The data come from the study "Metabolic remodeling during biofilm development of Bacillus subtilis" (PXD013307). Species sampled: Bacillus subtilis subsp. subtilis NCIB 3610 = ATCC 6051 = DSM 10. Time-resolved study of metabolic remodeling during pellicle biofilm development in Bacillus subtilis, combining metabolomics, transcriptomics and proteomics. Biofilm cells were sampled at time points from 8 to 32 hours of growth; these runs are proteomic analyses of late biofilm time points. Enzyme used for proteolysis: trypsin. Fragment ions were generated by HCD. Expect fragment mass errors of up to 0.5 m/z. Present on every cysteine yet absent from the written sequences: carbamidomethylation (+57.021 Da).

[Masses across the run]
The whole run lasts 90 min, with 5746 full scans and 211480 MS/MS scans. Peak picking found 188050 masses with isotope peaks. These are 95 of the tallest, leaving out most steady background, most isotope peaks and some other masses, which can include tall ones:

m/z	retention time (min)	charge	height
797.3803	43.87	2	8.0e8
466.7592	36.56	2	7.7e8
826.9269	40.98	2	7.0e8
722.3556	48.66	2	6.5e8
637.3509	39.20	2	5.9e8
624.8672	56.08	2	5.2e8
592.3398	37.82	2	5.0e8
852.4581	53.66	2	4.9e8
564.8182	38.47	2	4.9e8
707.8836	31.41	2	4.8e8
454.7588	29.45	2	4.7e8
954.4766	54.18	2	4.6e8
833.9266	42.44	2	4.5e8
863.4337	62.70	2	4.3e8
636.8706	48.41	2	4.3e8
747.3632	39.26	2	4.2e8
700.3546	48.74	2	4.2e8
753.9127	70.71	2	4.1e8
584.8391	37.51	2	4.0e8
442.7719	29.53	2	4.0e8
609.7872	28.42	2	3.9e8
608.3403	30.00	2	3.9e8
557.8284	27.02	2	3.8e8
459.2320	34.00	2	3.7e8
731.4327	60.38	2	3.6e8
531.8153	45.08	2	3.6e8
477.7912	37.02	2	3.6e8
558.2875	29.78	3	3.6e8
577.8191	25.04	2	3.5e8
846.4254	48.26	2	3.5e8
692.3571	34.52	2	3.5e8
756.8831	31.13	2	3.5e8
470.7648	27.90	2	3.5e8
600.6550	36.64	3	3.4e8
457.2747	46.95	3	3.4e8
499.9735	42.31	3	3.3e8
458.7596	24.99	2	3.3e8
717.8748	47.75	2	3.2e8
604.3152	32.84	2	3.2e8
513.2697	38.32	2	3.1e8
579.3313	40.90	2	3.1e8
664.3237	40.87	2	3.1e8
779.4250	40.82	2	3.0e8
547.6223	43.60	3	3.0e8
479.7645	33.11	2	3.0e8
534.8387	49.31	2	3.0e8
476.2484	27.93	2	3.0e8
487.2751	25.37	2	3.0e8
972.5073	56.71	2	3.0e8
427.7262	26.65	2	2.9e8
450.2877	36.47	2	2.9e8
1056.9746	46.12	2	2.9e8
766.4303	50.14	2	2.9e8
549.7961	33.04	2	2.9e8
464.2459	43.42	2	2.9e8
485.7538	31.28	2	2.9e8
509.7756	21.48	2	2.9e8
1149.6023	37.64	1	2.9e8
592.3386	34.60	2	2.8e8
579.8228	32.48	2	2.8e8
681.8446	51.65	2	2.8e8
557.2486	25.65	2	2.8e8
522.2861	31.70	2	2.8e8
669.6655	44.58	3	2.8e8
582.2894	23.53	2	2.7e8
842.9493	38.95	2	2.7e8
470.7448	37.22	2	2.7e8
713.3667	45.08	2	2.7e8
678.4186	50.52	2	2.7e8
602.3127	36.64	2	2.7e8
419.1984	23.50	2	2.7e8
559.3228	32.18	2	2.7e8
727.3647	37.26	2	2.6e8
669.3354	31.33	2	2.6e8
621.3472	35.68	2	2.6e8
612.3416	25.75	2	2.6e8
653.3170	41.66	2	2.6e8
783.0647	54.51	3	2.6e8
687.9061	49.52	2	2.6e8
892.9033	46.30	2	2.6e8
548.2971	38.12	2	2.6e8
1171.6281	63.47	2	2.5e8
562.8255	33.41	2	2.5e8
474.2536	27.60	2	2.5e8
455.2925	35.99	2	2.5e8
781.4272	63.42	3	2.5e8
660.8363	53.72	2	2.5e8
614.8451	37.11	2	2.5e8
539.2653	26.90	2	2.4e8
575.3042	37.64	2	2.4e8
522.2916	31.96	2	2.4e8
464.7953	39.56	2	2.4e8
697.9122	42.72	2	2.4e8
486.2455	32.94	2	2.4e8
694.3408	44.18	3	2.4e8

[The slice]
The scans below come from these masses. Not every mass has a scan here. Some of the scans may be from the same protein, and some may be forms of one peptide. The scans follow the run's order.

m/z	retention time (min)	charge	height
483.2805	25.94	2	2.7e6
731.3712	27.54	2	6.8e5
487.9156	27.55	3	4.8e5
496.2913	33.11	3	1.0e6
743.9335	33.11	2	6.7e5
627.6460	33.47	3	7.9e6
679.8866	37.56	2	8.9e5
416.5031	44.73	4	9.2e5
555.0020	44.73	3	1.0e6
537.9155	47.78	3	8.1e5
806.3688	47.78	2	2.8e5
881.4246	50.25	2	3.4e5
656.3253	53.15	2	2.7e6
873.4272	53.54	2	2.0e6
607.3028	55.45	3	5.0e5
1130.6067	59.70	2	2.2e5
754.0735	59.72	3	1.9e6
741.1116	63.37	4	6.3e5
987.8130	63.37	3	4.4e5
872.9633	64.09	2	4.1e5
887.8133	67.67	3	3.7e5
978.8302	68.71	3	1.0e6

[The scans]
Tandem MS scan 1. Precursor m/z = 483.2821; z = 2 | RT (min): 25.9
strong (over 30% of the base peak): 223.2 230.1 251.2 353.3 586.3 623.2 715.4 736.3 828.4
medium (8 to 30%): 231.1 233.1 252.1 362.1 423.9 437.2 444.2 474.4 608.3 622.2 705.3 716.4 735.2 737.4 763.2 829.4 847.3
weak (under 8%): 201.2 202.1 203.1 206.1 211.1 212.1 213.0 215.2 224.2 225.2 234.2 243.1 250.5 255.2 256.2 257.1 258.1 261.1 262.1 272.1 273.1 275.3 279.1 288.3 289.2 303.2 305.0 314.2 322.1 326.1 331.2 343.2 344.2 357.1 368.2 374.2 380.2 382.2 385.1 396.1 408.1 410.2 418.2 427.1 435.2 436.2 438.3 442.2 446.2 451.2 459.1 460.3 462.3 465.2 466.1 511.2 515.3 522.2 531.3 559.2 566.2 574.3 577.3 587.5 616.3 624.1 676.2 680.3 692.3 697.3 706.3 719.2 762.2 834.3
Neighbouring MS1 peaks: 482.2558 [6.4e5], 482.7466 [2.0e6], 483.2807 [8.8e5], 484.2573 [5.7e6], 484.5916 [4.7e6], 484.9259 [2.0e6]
Assignment: HLEAALGVR
Estimated probability: 99%
Next best: none close
Source protein: Energy-coupling factor transporter ATP-binding protein EcfA2 (ecfAB, P70970)
Ions assigned: 223.2 a(2) | 233.1 b(2)-H2O | 251.2 b(2) | 331.2 y(3) | 362.1 b(3)-H2O | 380.2 b(3) | 444.2 y(4) | 451.2 b(4) | 474.4 precursor-H2O++ | 515.3 y(5) | 522.2 b(5) | 586.3 y(6) | 587.5 y(6) 13C | 692.3 b(7) | 715.4 y(7) | 716.4 y(7) 13C | 828.4 y(8) | 829.4 y(8) 13C

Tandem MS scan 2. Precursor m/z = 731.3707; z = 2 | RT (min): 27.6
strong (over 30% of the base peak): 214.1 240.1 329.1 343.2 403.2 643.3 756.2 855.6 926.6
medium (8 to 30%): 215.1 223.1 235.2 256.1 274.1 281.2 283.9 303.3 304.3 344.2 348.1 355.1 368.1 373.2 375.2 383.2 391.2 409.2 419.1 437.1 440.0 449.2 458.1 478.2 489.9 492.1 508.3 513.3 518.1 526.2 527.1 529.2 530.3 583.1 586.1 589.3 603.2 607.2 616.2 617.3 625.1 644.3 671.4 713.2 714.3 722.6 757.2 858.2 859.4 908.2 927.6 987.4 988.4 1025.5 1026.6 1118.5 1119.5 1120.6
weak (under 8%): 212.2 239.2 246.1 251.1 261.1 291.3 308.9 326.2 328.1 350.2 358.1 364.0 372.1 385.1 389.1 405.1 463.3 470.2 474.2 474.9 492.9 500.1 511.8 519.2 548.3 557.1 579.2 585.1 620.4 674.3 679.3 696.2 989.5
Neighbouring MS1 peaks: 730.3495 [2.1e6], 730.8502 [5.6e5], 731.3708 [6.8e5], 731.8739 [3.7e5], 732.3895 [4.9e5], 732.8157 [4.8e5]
Assignment: EGSYVAVIGHTGSGK
Estimated probability: 99%
Next best: none close
Source protein: Energy-coupling factor transporter ATP-binding protein EcfA2 (ecfAB, P70970)
Ions assigned: 246.1 a(3) | 256.1 b(3)-H2O | 274.1 b(3) | 291.3 y(3) | 348.1 y(4) | 409.2 a(4) | 419.1 b(4)-H2O | 437.1 b(4) | 449.2 y(5) | 508.3 a(5) | 579.2 a(6) | 589.3 b(6)-H2O | 607.2 b(6) | 643.3 y(7) | 644.3 y(7) 13C | 722.6 precursor-H2O++ | 756.2 y(8) | 757.2 y(8) 13C | 855.6 y(9) | 926.6 y(10) | 927.6 y(10) 13C | 1025.5 y(11) | 1026.6 y(11) 13C

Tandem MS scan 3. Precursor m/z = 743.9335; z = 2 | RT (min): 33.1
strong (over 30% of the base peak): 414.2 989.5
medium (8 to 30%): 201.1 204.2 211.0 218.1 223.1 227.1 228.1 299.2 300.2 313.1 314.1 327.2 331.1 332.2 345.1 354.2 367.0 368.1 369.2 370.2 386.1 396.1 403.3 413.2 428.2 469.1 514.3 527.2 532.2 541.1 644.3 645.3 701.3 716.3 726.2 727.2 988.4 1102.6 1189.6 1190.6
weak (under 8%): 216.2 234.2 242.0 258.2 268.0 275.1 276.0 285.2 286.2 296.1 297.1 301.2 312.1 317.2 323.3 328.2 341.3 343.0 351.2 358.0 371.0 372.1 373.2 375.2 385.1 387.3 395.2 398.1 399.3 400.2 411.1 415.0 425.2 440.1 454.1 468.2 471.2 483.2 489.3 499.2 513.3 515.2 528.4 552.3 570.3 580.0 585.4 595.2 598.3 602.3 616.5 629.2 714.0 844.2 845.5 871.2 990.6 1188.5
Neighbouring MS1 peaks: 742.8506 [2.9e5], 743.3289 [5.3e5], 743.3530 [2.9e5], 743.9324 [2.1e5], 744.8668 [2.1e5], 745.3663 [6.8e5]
Assignment: GQISLGSTVIQAGKK
Estimated probability: 99%
Next best: none close
Source protein: Energy-coupling factor transporter ATP-binding protein EcfA2 (ecfAB, P70970)
Ions assigned: 258.2 y(2)-NH3 | 275.1 y(2) | 299.2 b(3) | 314.1 y(3)-H2O | 368.1 b(4)-H2O | 369.2 b(4)-NH3 | 385.1 y(4)-H2O | 386.1 b(4) | 403.3 y(4) | 414.2 y(8)-H2O++ | 471.2 a(5) | 499.2 b(5) | 513.3 y(5)-H2O | 644.3 y(6) | 988.4 y(10) | 1188.5 y(12)

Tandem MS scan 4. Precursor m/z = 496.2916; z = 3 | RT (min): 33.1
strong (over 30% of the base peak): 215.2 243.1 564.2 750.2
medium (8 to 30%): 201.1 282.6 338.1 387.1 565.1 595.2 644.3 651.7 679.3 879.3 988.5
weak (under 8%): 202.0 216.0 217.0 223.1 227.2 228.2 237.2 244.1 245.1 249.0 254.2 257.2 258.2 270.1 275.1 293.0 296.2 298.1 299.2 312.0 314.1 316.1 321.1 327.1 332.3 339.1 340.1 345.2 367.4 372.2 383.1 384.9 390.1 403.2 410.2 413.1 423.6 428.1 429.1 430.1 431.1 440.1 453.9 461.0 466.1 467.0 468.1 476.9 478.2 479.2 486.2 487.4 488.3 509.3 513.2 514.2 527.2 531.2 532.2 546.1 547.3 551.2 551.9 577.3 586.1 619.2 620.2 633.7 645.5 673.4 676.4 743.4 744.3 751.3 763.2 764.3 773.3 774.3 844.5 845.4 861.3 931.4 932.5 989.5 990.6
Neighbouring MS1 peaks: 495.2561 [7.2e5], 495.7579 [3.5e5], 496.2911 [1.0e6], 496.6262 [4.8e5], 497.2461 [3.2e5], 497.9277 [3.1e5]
The same neutral mass as scan 3, at another charge and at about the same time. Recurring here: that scan's y(4), y(6) and y(10).
Assignment: GQISLGSTVIQAGKK
Estimated probability: 90%
Next best: none close
Source protein: Energy-coupling factor transporter ATP-binding protein EcfA2 (ecfAB, P70970)
Ions assigned: 282.6 y(8)+++ | 332.3 y(3) | 403.2 y(4) | 531.2 y(5) | 532.2 y(5) 13C | 595.2 y(12)++ | 644.3 y(6) | 651.7 y(13)++ | 743.4 y(7) | 844.5 y(8) | 931.4 y(9) | 988.5 y(10) | 989.5 y(10) 13C

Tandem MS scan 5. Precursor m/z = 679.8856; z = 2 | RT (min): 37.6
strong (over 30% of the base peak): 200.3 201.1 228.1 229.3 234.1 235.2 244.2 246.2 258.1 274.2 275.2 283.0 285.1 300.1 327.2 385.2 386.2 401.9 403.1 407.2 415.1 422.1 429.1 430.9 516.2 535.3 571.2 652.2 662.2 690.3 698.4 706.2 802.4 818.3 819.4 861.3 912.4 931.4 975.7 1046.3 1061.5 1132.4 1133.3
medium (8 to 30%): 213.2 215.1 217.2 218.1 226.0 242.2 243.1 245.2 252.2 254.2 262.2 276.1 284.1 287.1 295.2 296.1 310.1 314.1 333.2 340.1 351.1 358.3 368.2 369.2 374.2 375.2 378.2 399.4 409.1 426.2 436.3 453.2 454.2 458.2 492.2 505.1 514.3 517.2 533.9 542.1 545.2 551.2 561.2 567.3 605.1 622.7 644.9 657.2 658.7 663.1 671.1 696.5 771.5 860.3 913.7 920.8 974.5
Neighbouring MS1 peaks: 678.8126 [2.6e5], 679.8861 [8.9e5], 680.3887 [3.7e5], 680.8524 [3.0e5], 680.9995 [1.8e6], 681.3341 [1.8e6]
Against scan 3, the neutral mass is about 128.10 Da lighter. The peaks in common include that scan's b(4). Shifted by that mass: scan 3's y(4) to 275.2 (y(3) here), y(6) to 516.2 (y(5) here), y(10) to 860.3 (y(9) here).
Assignment: GQISLGSTVIQAGK
Estimated probability: 90%
Next best: none close
Source protein: Energy-coupling factor transporter ATP-binding protein EcfA2 (ecfAB, P70970)
Ions assigned: 275.2 y(3) | 368.2 b(4)-H2O | 385.2 y(4)-H2O | 386.2 b(4) | 403.1 y(4) | 430.9 y(9)++ | 516.2 y(5) | 671.1 precursor-H2O++ | 860.3 y(9)

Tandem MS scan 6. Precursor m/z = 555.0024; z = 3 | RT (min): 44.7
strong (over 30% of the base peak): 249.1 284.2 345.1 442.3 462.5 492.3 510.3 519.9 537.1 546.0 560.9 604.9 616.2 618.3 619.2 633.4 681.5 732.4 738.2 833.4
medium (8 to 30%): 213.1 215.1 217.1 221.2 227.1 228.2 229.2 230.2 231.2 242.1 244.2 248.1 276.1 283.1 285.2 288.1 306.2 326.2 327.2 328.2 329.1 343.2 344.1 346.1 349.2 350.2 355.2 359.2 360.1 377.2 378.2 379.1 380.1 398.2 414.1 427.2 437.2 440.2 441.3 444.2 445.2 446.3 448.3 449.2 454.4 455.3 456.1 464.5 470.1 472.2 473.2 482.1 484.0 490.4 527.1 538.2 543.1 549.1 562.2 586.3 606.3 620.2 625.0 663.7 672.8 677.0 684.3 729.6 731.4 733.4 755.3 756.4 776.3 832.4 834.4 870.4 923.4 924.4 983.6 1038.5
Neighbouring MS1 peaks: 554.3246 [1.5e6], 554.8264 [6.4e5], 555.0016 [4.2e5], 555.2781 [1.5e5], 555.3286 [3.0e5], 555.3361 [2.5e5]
Assignment: STLLQHLNGLLKPTK
Estimated probability: 99%
Next best: none close
Source protein: Energy-coupling factor transporter ATP-binding protein EcfA2 (ecfAB, P70970)
Ions assigned: 248.1 y(2) | 284.2 b(3)-H2O | 345.1 y(3) | 454.4 b(8)++ | 473.2 y(4) | 492.3 y(9)++ | 560.9 y(10)++ | 586.3 y(5) | 625.0 y(11)++ | 681.5 y(12)++ | 738.2 y(13)++ | 756.4 y(7) | 870.4 y(8) | 983.6 y(9)

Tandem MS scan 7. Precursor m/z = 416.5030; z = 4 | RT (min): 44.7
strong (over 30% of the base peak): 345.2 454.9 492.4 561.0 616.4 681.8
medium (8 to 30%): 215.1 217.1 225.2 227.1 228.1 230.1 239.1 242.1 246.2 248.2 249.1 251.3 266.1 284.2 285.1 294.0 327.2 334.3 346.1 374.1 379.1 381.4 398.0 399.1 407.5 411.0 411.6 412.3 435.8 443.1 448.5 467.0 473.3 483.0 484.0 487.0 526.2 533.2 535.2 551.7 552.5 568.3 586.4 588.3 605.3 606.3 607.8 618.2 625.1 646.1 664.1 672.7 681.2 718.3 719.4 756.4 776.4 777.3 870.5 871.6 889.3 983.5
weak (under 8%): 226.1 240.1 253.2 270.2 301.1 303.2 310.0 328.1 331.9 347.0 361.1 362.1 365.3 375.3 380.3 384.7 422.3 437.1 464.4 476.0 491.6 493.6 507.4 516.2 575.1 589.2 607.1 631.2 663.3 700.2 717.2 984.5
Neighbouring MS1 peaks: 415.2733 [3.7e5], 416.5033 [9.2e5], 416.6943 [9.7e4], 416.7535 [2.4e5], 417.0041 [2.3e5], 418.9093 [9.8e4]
Same neutral mass as scan 6, at another charge and at about the same time. Recurring here: scan 6's y(3), y(4), y(5), y(8), y(9)++, y(10)++, y(11)++ and y(12)++.
Assignment: STLLQHLNGLLKPTK
Estimated probability: 99%
Next best: none close
Source protein: Energy-coupling factor transporter ATP-binding protein EcfA2 (ecfAB, P70970)
Ions assigned: 248.2 y(2) | 284.2 b(3)-H2O | 327.2 y(3)-H2O | 345.2 y(3) | 435.8 y(8)++ | 473.3 y(4) | 483.0 b(9)++ | 492.4 y(9)++ | 561.0 y(10)++ | 586.4 y(5) | 625.1 y(11)++ | 681.8 y(12)++ | 870.5 y(8) | 871.6 y(8) 13C

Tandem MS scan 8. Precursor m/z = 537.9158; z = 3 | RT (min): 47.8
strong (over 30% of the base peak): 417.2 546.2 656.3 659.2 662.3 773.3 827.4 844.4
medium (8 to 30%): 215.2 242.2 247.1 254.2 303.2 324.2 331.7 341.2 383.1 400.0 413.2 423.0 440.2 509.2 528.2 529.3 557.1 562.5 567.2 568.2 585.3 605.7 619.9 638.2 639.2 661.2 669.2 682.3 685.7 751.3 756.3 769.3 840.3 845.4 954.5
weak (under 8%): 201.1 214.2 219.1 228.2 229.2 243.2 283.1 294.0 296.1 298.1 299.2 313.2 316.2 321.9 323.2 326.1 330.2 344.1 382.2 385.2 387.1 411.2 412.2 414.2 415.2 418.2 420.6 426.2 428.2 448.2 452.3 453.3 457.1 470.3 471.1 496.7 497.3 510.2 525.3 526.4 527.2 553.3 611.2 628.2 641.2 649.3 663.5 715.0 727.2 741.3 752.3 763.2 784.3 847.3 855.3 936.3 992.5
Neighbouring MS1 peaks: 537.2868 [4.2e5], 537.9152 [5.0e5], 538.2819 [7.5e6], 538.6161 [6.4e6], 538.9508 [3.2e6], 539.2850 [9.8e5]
Assignment: EIMDMFYELHQR
Estimated probability: 90%
Next best: none close
Source protein: Energy-coupling factor transporter ATP-binding protein EcfA2 (ecfAB, P70970)
Ions assigned: 215.2 a(2) | 303.2 y(2) | 331.7 y(7)+++ | 440.2 y(3) | 562.5 y(8)++ | 619.9 y(9)++ | 682.3 y(5) | 685.7 y(10)++ | 992.5 y(7)

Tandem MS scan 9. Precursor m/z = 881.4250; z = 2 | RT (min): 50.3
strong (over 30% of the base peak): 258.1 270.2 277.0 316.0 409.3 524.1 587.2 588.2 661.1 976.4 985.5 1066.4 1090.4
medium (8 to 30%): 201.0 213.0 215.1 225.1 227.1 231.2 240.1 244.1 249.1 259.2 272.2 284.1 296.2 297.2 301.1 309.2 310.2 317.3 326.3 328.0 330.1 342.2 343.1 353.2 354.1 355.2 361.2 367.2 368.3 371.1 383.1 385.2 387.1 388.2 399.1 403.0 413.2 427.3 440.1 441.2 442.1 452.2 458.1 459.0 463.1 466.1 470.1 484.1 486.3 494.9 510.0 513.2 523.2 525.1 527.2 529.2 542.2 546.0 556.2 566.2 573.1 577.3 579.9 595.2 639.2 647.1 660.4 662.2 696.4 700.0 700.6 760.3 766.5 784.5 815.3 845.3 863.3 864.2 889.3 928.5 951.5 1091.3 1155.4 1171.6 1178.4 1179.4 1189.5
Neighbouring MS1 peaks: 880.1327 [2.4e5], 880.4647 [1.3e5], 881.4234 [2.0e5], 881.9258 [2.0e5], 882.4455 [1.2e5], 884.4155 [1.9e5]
Assignment: GEEM(ox)AGWGLDLPETIK
Estimated probability: 90%
Next best: none close
Source protein: Energy-coupling factor transporter ATP-binding protein EcfA2 (ecfAB, P70970)
Ions assigned: 316.0 b(3) | 361.2 y(3) | 463.1 b(4) | 573.1 b(6)-H2O | 587.2 y(5) | 588.2 y(5) 13C | 815.3 y(7) | 928.5 y(8) | 985.5 y(9) | 1171.6 y(10)

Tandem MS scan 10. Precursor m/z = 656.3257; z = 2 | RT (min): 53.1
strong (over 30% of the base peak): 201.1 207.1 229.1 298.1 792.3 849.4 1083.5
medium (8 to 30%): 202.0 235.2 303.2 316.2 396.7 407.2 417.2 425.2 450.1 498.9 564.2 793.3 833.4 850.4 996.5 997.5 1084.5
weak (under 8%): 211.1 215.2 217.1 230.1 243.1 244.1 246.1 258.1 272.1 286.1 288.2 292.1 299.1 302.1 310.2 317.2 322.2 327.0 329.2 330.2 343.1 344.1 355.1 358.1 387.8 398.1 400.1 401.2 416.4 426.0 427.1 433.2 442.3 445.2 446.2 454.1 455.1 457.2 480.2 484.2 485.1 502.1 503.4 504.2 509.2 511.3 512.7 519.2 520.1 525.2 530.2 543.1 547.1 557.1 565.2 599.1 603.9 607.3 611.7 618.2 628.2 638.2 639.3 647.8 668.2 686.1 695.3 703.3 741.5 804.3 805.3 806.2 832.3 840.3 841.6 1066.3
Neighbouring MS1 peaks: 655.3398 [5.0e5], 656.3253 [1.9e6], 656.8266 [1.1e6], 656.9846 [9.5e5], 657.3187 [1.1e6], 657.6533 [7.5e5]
Assignment: DISFGPMNFGVK
Estimated probability: 99%
Next best: none close
Source protein: Energy-coupling factor transporter ATP-binding protein EcfA2 (ecfAB, P70970)
Ions assigned: 201.1 a(2) | 211.1 b(2)-H2O | 229.1 b(2) | 246.1 y(2) | 288.2 a(3) | 298.1 b(3)-H2O | 303.2 y(3) | 316.2 b(3) | 396.7 y(7)++ | 425.2 y(8)++ | 445.2 b(4)-H2O | 450.1 y(4) | 498.9 y(9)++ | 502.1 b(5)-H2O | 520.1 b(5) | 564.2 y(5) | 565.2 y(5) 13C | 695.3 y(6) | 792.3 y(7) | 793.3 y(7) 13C | 849.4 y(8) | 850.4 y(8) 13C | 996.5 y(9) | 997.5 y(9) 13C | 1083.5 y(10) | 1084.5 y(10) 13C

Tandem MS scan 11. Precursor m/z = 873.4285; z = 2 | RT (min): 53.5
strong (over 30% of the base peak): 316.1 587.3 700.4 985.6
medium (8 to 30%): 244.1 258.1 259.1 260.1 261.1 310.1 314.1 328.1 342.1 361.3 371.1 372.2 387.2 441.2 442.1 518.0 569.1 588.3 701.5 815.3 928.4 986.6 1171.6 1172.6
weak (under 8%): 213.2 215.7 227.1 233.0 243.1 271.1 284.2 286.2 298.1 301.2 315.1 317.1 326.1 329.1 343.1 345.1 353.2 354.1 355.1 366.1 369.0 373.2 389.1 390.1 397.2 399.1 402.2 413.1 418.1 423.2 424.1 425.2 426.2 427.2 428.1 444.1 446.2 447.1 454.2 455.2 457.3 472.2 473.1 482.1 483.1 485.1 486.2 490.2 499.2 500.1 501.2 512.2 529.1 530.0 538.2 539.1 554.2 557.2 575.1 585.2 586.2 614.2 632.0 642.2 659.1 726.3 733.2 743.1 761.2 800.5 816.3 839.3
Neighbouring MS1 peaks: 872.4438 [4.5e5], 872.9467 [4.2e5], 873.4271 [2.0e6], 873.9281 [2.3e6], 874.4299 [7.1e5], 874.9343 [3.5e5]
Against scan 9, this peptide measures about 15.99 Da lighter. The peaks in common include that scan's b(3), y(3), y(5), y(7), y(8), y(9) and y(10). Moved by the same mass: scan 9's b(4) to 447.1.
Assignment: GEEMAGWGLDLPETIK
Estimated probability: 99%
Next best: none close
Source protein: Energy-coupling factor transporter ATP-binding protein EcfA2 (ecfAB, P70970)
Ions assigned: 243.1 y(2)-NH3 | 260.1 y(2) | 298.1 b(3)-H2O | 316.1 b(3) | 361.3 y(3) | 447.1 b(4) | 518.0 b(5) | 557.2 b(6)-H2O | 575.1 b(6) | 587.3 y(5) | 588.3 y(5) 13C | 700.4 y(6) | 701.5 y(6) 13C | 733.2 a(7) | 743.1 b(7)-H2O | 761.2 b(7) | 815.3 y(7) | 816.3 y(7) 13C | 928.4 y(8) | 985.6 y(9) | 986.6 y(9) 13C | 1171.6 y(10) | 1172.6 y(10) 13C

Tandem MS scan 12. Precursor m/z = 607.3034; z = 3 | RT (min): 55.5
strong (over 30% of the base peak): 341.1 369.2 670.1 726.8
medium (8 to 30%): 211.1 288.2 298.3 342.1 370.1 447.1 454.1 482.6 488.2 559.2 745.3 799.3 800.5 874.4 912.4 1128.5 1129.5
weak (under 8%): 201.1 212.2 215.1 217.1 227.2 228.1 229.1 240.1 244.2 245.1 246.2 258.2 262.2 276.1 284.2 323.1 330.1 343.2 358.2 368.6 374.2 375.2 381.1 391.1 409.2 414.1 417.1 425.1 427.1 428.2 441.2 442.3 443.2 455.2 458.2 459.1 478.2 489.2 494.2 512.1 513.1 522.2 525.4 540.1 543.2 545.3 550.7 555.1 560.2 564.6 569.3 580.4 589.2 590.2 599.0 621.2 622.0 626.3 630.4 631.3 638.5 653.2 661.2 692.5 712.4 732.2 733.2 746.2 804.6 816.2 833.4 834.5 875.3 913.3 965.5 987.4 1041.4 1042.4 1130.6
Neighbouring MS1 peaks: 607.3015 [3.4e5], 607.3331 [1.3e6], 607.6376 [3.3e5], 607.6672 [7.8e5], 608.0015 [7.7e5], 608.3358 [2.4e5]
Assignment: FNEPMLTIEDAAAEIR
Estimated probability: 90%
Next best: none close
Source protein: Energy-coupling factor transporter ATP-binding protein EcfA2 (ecfAB, P70970)
Ions assigned: 262.2 b(2) | 288.2 y(2) | 391.1 b(3) | 488.2 y(4) or b(4) | 559.2 y(5) | 560.2 y(5) 13C | 630.4 y(6) | 745.3 y(7) | 746.2 y(7) 13C | 833.4 b(7) | 834.5 b(7) 13C | 874.4 y(8) | 875.3 y(8) 13C | 987.4 y(9)

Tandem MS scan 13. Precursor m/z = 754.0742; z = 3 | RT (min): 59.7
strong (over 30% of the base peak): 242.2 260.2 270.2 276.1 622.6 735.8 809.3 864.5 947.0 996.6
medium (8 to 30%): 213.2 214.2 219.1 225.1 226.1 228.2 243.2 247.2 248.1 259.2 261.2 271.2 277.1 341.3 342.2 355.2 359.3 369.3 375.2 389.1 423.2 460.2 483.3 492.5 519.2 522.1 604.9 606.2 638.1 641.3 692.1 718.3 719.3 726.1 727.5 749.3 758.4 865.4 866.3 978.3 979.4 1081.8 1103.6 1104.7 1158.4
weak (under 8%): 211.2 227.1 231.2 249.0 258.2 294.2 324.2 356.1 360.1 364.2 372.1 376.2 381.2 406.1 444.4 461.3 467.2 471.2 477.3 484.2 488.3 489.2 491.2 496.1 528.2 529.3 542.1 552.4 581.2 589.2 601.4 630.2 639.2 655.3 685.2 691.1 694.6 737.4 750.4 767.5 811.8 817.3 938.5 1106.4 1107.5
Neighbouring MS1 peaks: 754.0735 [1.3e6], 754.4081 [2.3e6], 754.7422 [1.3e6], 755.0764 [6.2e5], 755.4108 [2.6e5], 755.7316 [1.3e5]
Assignment: VGIVFQFPEHQLFEETVLK
Estimated probability: 99%
Next best: none close
Source protein: Energy-coupling factor transporter ATP-binding protein EcfA2 (ecfAB, P70970)
Ions assigned: 242.2 a(3) or y(2)-H2O | 260.2 y(2) | 270.2 b(3) | 341.3 y(3)-H2O or a(4) | 359.3 y(3) | 369.3 b(4) | 460.2 y(4) | 589.2 y(5) | 622.6 y(10)++ | 718.3 y(6) | 735.8 y(12)++ | 809.3 y(13)++ | 978.3 y(8)

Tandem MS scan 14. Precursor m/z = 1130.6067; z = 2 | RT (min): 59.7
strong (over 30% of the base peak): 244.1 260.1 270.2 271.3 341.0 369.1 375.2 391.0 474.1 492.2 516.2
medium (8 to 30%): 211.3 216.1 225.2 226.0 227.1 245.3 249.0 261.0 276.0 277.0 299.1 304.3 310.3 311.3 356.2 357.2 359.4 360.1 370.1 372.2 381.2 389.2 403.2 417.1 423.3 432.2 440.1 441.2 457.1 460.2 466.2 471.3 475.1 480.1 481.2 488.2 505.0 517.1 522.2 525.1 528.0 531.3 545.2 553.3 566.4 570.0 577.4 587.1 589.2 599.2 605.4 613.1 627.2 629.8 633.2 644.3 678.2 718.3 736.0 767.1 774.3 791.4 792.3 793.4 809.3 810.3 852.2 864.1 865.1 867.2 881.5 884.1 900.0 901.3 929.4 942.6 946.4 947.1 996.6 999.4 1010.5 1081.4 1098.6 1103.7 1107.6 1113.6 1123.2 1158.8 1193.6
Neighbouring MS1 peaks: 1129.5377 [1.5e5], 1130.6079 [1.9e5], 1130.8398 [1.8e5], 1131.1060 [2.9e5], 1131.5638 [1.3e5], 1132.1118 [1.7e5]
Same neutral mass as scan 13, at another charge and at about the same time. Shared peaks include that scan's b(3), b(4), y(2), y(4), y(5) and y(6).
Assignment: VGIVFQFPEHQLFEETVLK
Estimated probability: 99%
Next best: none close
Source protein: Energy-coupling factor transporter ATP-binding protein EcfA2 (ecfAB, P70970)
Ions assigned: 260.1 y(2) | 270.2 b(3) | 369.1 b(4) | 460.2 y(4) | 488.2 a(5) | 516.2 b(5) | 589.2 y(5) | 627.2 b(6)-NH3 | 644.3 b(6) | 718.3 y(6) | 774.3 b(7)-NH3 | 791.4 b(7)

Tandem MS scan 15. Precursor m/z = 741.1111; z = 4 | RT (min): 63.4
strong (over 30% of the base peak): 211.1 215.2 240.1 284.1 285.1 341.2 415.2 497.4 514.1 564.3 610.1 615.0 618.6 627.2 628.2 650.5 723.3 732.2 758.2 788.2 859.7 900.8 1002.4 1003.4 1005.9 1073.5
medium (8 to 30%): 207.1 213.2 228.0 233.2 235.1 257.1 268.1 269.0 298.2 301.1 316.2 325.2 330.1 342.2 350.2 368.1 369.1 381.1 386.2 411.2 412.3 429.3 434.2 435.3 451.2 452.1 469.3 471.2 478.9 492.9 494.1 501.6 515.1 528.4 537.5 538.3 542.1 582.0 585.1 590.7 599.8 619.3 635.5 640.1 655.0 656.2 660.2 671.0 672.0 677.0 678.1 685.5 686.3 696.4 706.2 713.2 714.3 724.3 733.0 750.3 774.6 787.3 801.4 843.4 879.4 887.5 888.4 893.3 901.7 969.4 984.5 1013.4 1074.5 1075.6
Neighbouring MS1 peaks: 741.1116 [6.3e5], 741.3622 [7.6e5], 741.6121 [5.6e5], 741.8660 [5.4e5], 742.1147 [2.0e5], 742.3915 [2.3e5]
Assignment: GNLTTILVTHSMEDAAAYADEMIVMHK
Estimated probability: 99%
Next best: none close
Source protein: Energy-coupling factor transporter ATP-binding protein EcfA2 (ecfAB, P70970)
Ions assigned: 257.1 a(3) | 268.1 b(3)-NH3 | 284.1 y(2) | 368.1 b(4)-H2O | 386.2 b(4) | 415.2 y(3) | 514.1 y(4) | 515.1 y(4) 13C | 627.2 y(5) | 696.4 b(7)-NH3 | 758.2 y(6) | 788.2 y(21)+++ | 859.7 y(23)+++ | 1002.4 y(8) | 1003.4 y(8) 13C | 1073.5 y(9) | 1074.5 y(9) 13C | 1075.6 y(19)++

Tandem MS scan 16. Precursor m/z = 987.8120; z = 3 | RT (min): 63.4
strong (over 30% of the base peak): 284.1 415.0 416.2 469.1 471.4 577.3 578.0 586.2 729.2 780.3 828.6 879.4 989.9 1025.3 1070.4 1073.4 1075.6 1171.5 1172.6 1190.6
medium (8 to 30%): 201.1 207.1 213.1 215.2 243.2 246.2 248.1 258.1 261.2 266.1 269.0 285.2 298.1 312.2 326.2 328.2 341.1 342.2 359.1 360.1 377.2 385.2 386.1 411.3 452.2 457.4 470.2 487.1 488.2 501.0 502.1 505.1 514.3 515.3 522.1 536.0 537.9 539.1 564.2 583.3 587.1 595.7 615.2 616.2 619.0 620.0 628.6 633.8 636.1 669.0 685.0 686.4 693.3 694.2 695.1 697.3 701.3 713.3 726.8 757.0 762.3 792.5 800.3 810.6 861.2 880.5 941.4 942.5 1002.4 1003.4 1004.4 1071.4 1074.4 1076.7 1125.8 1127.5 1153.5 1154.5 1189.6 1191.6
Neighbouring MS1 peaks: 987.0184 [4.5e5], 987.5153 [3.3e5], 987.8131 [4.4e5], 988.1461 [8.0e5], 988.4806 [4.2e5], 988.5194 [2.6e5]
The same neutral mass as scan 15, in a different charge state and at about the same time. Recurring here: that scan's y(2), y(3), y(4), y(8), y(9) and y(19)++.
Assignment: GNLTTILVTHSMEDAAAYADEMIVMHK
Estimated probability: 99%
Next best: none close
Source protein: Energy-coupling factor transporter ATP-binding protein EcfA2 (ecfAB, P70970)
Ions assigned: 266.1 y(2)-H2O | 284.1 y(2) | 415.0 y(3) | 514.3 y(4) | 583.3 b(6)-NH3 | 757.0 b(14)++ | 792.5 b(15)++ | 1002.4 y(8) | 1025.3 y(18)++ | 1073.4 y(9) | 1074.4 y(9) 13C | 1075.6 y(19)++

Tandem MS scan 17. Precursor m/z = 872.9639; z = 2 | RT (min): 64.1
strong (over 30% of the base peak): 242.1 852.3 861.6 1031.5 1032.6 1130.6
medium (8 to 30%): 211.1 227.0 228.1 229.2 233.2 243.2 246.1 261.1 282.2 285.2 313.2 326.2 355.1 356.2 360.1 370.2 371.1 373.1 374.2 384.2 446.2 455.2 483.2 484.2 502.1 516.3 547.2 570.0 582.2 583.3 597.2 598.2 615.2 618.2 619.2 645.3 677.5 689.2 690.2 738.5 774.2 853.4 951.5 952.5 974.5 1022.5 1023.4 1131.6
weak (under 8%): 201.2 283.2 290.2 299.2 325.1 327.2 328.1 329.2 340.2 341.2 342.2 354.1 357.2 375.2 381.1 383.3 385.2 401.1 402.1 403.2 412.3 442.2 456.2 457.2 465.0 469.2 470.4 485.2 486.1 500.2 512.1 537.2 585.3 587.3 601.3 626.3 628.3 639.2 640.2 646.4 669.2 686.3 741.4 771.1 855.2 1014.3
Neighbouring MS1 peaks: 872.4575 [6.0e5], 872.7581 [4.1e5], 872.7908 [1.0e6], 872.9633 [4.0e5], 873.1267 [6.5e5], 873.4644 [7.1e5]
Assignment: EMLQLVGLSEELLDR
Estimated probability: 99%
Next best: none close
Source protein: Energy-coupling factor transporter ATP-binding protein EcfA2 (ecfAB, P70970)
Ions assigned: 233.2 a(2) | 261.1 b(2) | 290.2 y(2) | 356.2 b(3)-H2O | 374.2 b(3) | 403.2 y(3) | 484.2 b(4)-H2O | 502.1 b(4) | 516.3 y(4) | 587.3 a(5) | 628.3 y(5)-NH3 | 645.3 y(5) | 861.6 y(7) | 974.5 y(8) | 1031.5 y(9) | 1032.6 y(9) 13C | 1130.6 y(10) | 1131.6 y(10) 13C

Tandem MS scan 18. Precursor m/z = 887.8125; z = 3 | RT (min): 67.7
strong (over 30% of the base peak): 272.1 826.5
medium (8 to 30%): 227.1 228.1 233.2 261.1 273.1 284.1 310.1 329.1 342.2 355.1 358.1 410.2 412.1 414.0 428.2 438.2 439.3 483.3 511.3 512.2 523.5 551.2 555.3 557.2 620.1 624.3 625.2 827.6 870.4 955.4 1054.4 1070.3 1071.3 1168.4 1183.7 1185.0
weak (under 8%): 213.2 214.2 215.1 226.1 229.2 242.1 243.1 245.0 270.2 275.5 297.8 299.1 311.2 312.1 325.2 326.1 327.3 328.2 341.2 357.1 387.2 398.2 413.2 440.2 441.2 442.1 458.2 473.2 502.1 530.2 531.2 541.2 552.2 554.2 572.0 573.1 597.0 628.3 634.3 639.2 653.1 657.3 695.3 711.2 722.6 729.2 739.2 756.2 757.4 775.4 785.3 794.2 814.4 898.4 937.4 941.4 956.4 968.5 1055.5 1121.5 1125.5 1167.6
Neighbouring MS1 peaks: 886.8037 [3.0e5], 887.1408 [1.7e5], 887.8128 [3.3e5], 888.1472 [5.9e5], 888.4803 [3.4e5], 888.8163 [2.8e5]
Assignment: VAIAGVLAMDPEVLVLDEPTAGLDPR
Estimated probability: 99%
Next best: none close
Source protein: Energy-coupling factor transporter ATP-binding protein EcfA2 (ecfAB, P70970)
Ions assigned: 272.1 y(2) | 284.1 b(3) | 355.1 b(4) | 387.2 y(3) | 412.1 b(5) | 414.0 y(8)++ or b(9)++ | 483.3 y(4)-NH3 or a(6) | 511.3 b(6) | 557.2 y(5) | 624.3 b(7) | 628.3 y(6) | 695.3 b(8) | 729.2 y(7) | 826.5 y(8) or b(9) | 937.4 y(9)-H2O | 941.4 b(10) | 955.4 y(9) | 956.4 y(9) 13C | 1070.3 y(10) | 1167.6 b(12) | 1183.7 y(11)

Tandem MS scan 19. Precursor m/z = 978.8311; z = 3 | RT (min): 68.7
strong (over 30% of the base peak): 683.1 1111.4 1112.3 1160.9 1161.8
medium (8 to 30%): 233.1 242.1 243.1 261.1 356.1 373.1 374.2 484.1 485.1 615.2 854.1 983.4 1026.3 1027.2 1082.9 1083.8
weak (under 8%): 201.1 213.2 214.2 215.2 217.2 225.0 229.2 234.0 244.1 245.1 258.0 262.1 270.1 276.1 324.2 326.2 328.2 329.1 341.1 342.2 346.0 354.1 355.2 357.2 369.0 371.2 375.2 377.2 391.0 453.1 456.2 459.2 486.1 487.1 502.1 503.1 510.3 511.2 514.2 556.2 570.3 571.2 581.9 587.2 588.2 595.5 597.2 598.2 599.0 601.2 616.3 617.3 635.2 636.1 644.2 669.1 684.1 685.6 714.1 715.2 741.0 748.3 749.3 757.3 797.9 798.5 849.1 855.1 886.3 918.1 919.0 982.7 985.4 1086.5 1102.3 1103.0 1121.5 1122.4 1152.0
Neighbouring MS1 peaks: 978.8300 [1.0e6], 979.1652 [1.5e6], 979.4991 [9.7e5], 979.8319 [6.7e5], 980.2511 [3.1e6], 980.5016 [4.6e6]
Assignment: EMLQLVGLSEELLDRSPFELSGGQMR
Estimated probability: 99%
Next best: none close
Source protein: Energy-coupling factor transporter ATP-binding protein EcfA2 (ecfAB, P70970)
Ions assigned: 233.1 a(2) | 261.1 b(2) | 356.1 b(3)-H2O | 357.2 b(3)-H2O 13C | 484.1 b(4)-H2O | 502.1 b(4) | 503.1 b(4) 13C | 615.2 b(5) | 616.3 b(5) 13C | 635.2 y(6) | 683.1 y(12)++ | 748.3 y(7) | 749.3 y(7) 13C | 1026.3 y(18)++ | 1082.9 y(19)++ | 1111.4 y(20)++ | 1121.5 y(10) | 1160.9 y(21)++

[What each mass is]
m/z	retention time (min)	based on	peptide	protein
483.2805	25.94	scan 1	HLEAALGVR	ecfAB
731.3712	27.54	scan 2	EGSYVAVIGHTGSGK	ecfAB
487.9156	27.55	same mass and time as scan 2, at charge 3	EGSYVAVIGHTGSGK	ecfAB
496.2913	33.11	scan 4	GQISLGSTVIQAGKK	ecfAB
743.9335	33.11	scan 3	GQISLGSTVIQAGKK	ecfAB
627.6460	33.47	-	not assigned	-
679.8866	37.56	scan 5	GQISLGSTVIQAGK	ecfAB
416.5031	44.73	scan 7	STLLQHLNGLLKPTK	ecfAB
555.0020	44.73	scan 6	STLLQHLNGLLKPTK	ecfAB
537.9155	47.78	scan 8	EIMDMFYELHQR	ecfAB
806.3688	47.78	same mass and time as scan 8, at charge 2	EIMDMFYELHQR	ecfAB
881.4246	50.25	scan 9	GEEM(ox)AGWGLDLPETIK	ecfAB
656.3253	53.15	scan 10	DISFGPMNFGVK	ecfAB
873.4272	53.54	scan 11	GEEMAGWGLDLPETIK	ecfAB
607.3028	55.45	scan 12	FNEPMLTIEDAAAEIR	ecfAB
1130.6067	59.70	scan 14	VGIVFQFPEHQLFEETVLK	ecfAB
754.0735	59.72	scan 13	VGIVFQFPEHQLFEETVLK	ecfAB
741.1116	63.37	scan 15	GNLTTILVTHSMEDAAAYADEMIVMHK	ecfAB
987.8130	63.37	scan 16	GNLTTILVTHSMEDAAAYADEMIVMHK	ecfAB
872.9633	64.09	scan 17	EMLQLVGLSEELLDR	ecfAB
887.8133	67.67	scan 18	VAIAGVLAMDPEVLVLDEPTAGLDPR	ecfAB
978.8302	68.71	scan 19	EMLQLVGLSEELLDRSPFELSGGQMR	ecfAB

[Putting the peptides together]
- Scans 1, 2, 3, 4, 5, 6, 7, 8, 9, 10, 11, 12, 13, 14, 15, 16, 17, 18 and 19: 14 peptides of Energy-coupling factor transporter ATP-binding protein EcfA2 (ecfAB, P70970). These scans cover residues 19-63, 74-104, 114-139, 141-166, 170-208, 224-239 and 243-267 of its 276 residues.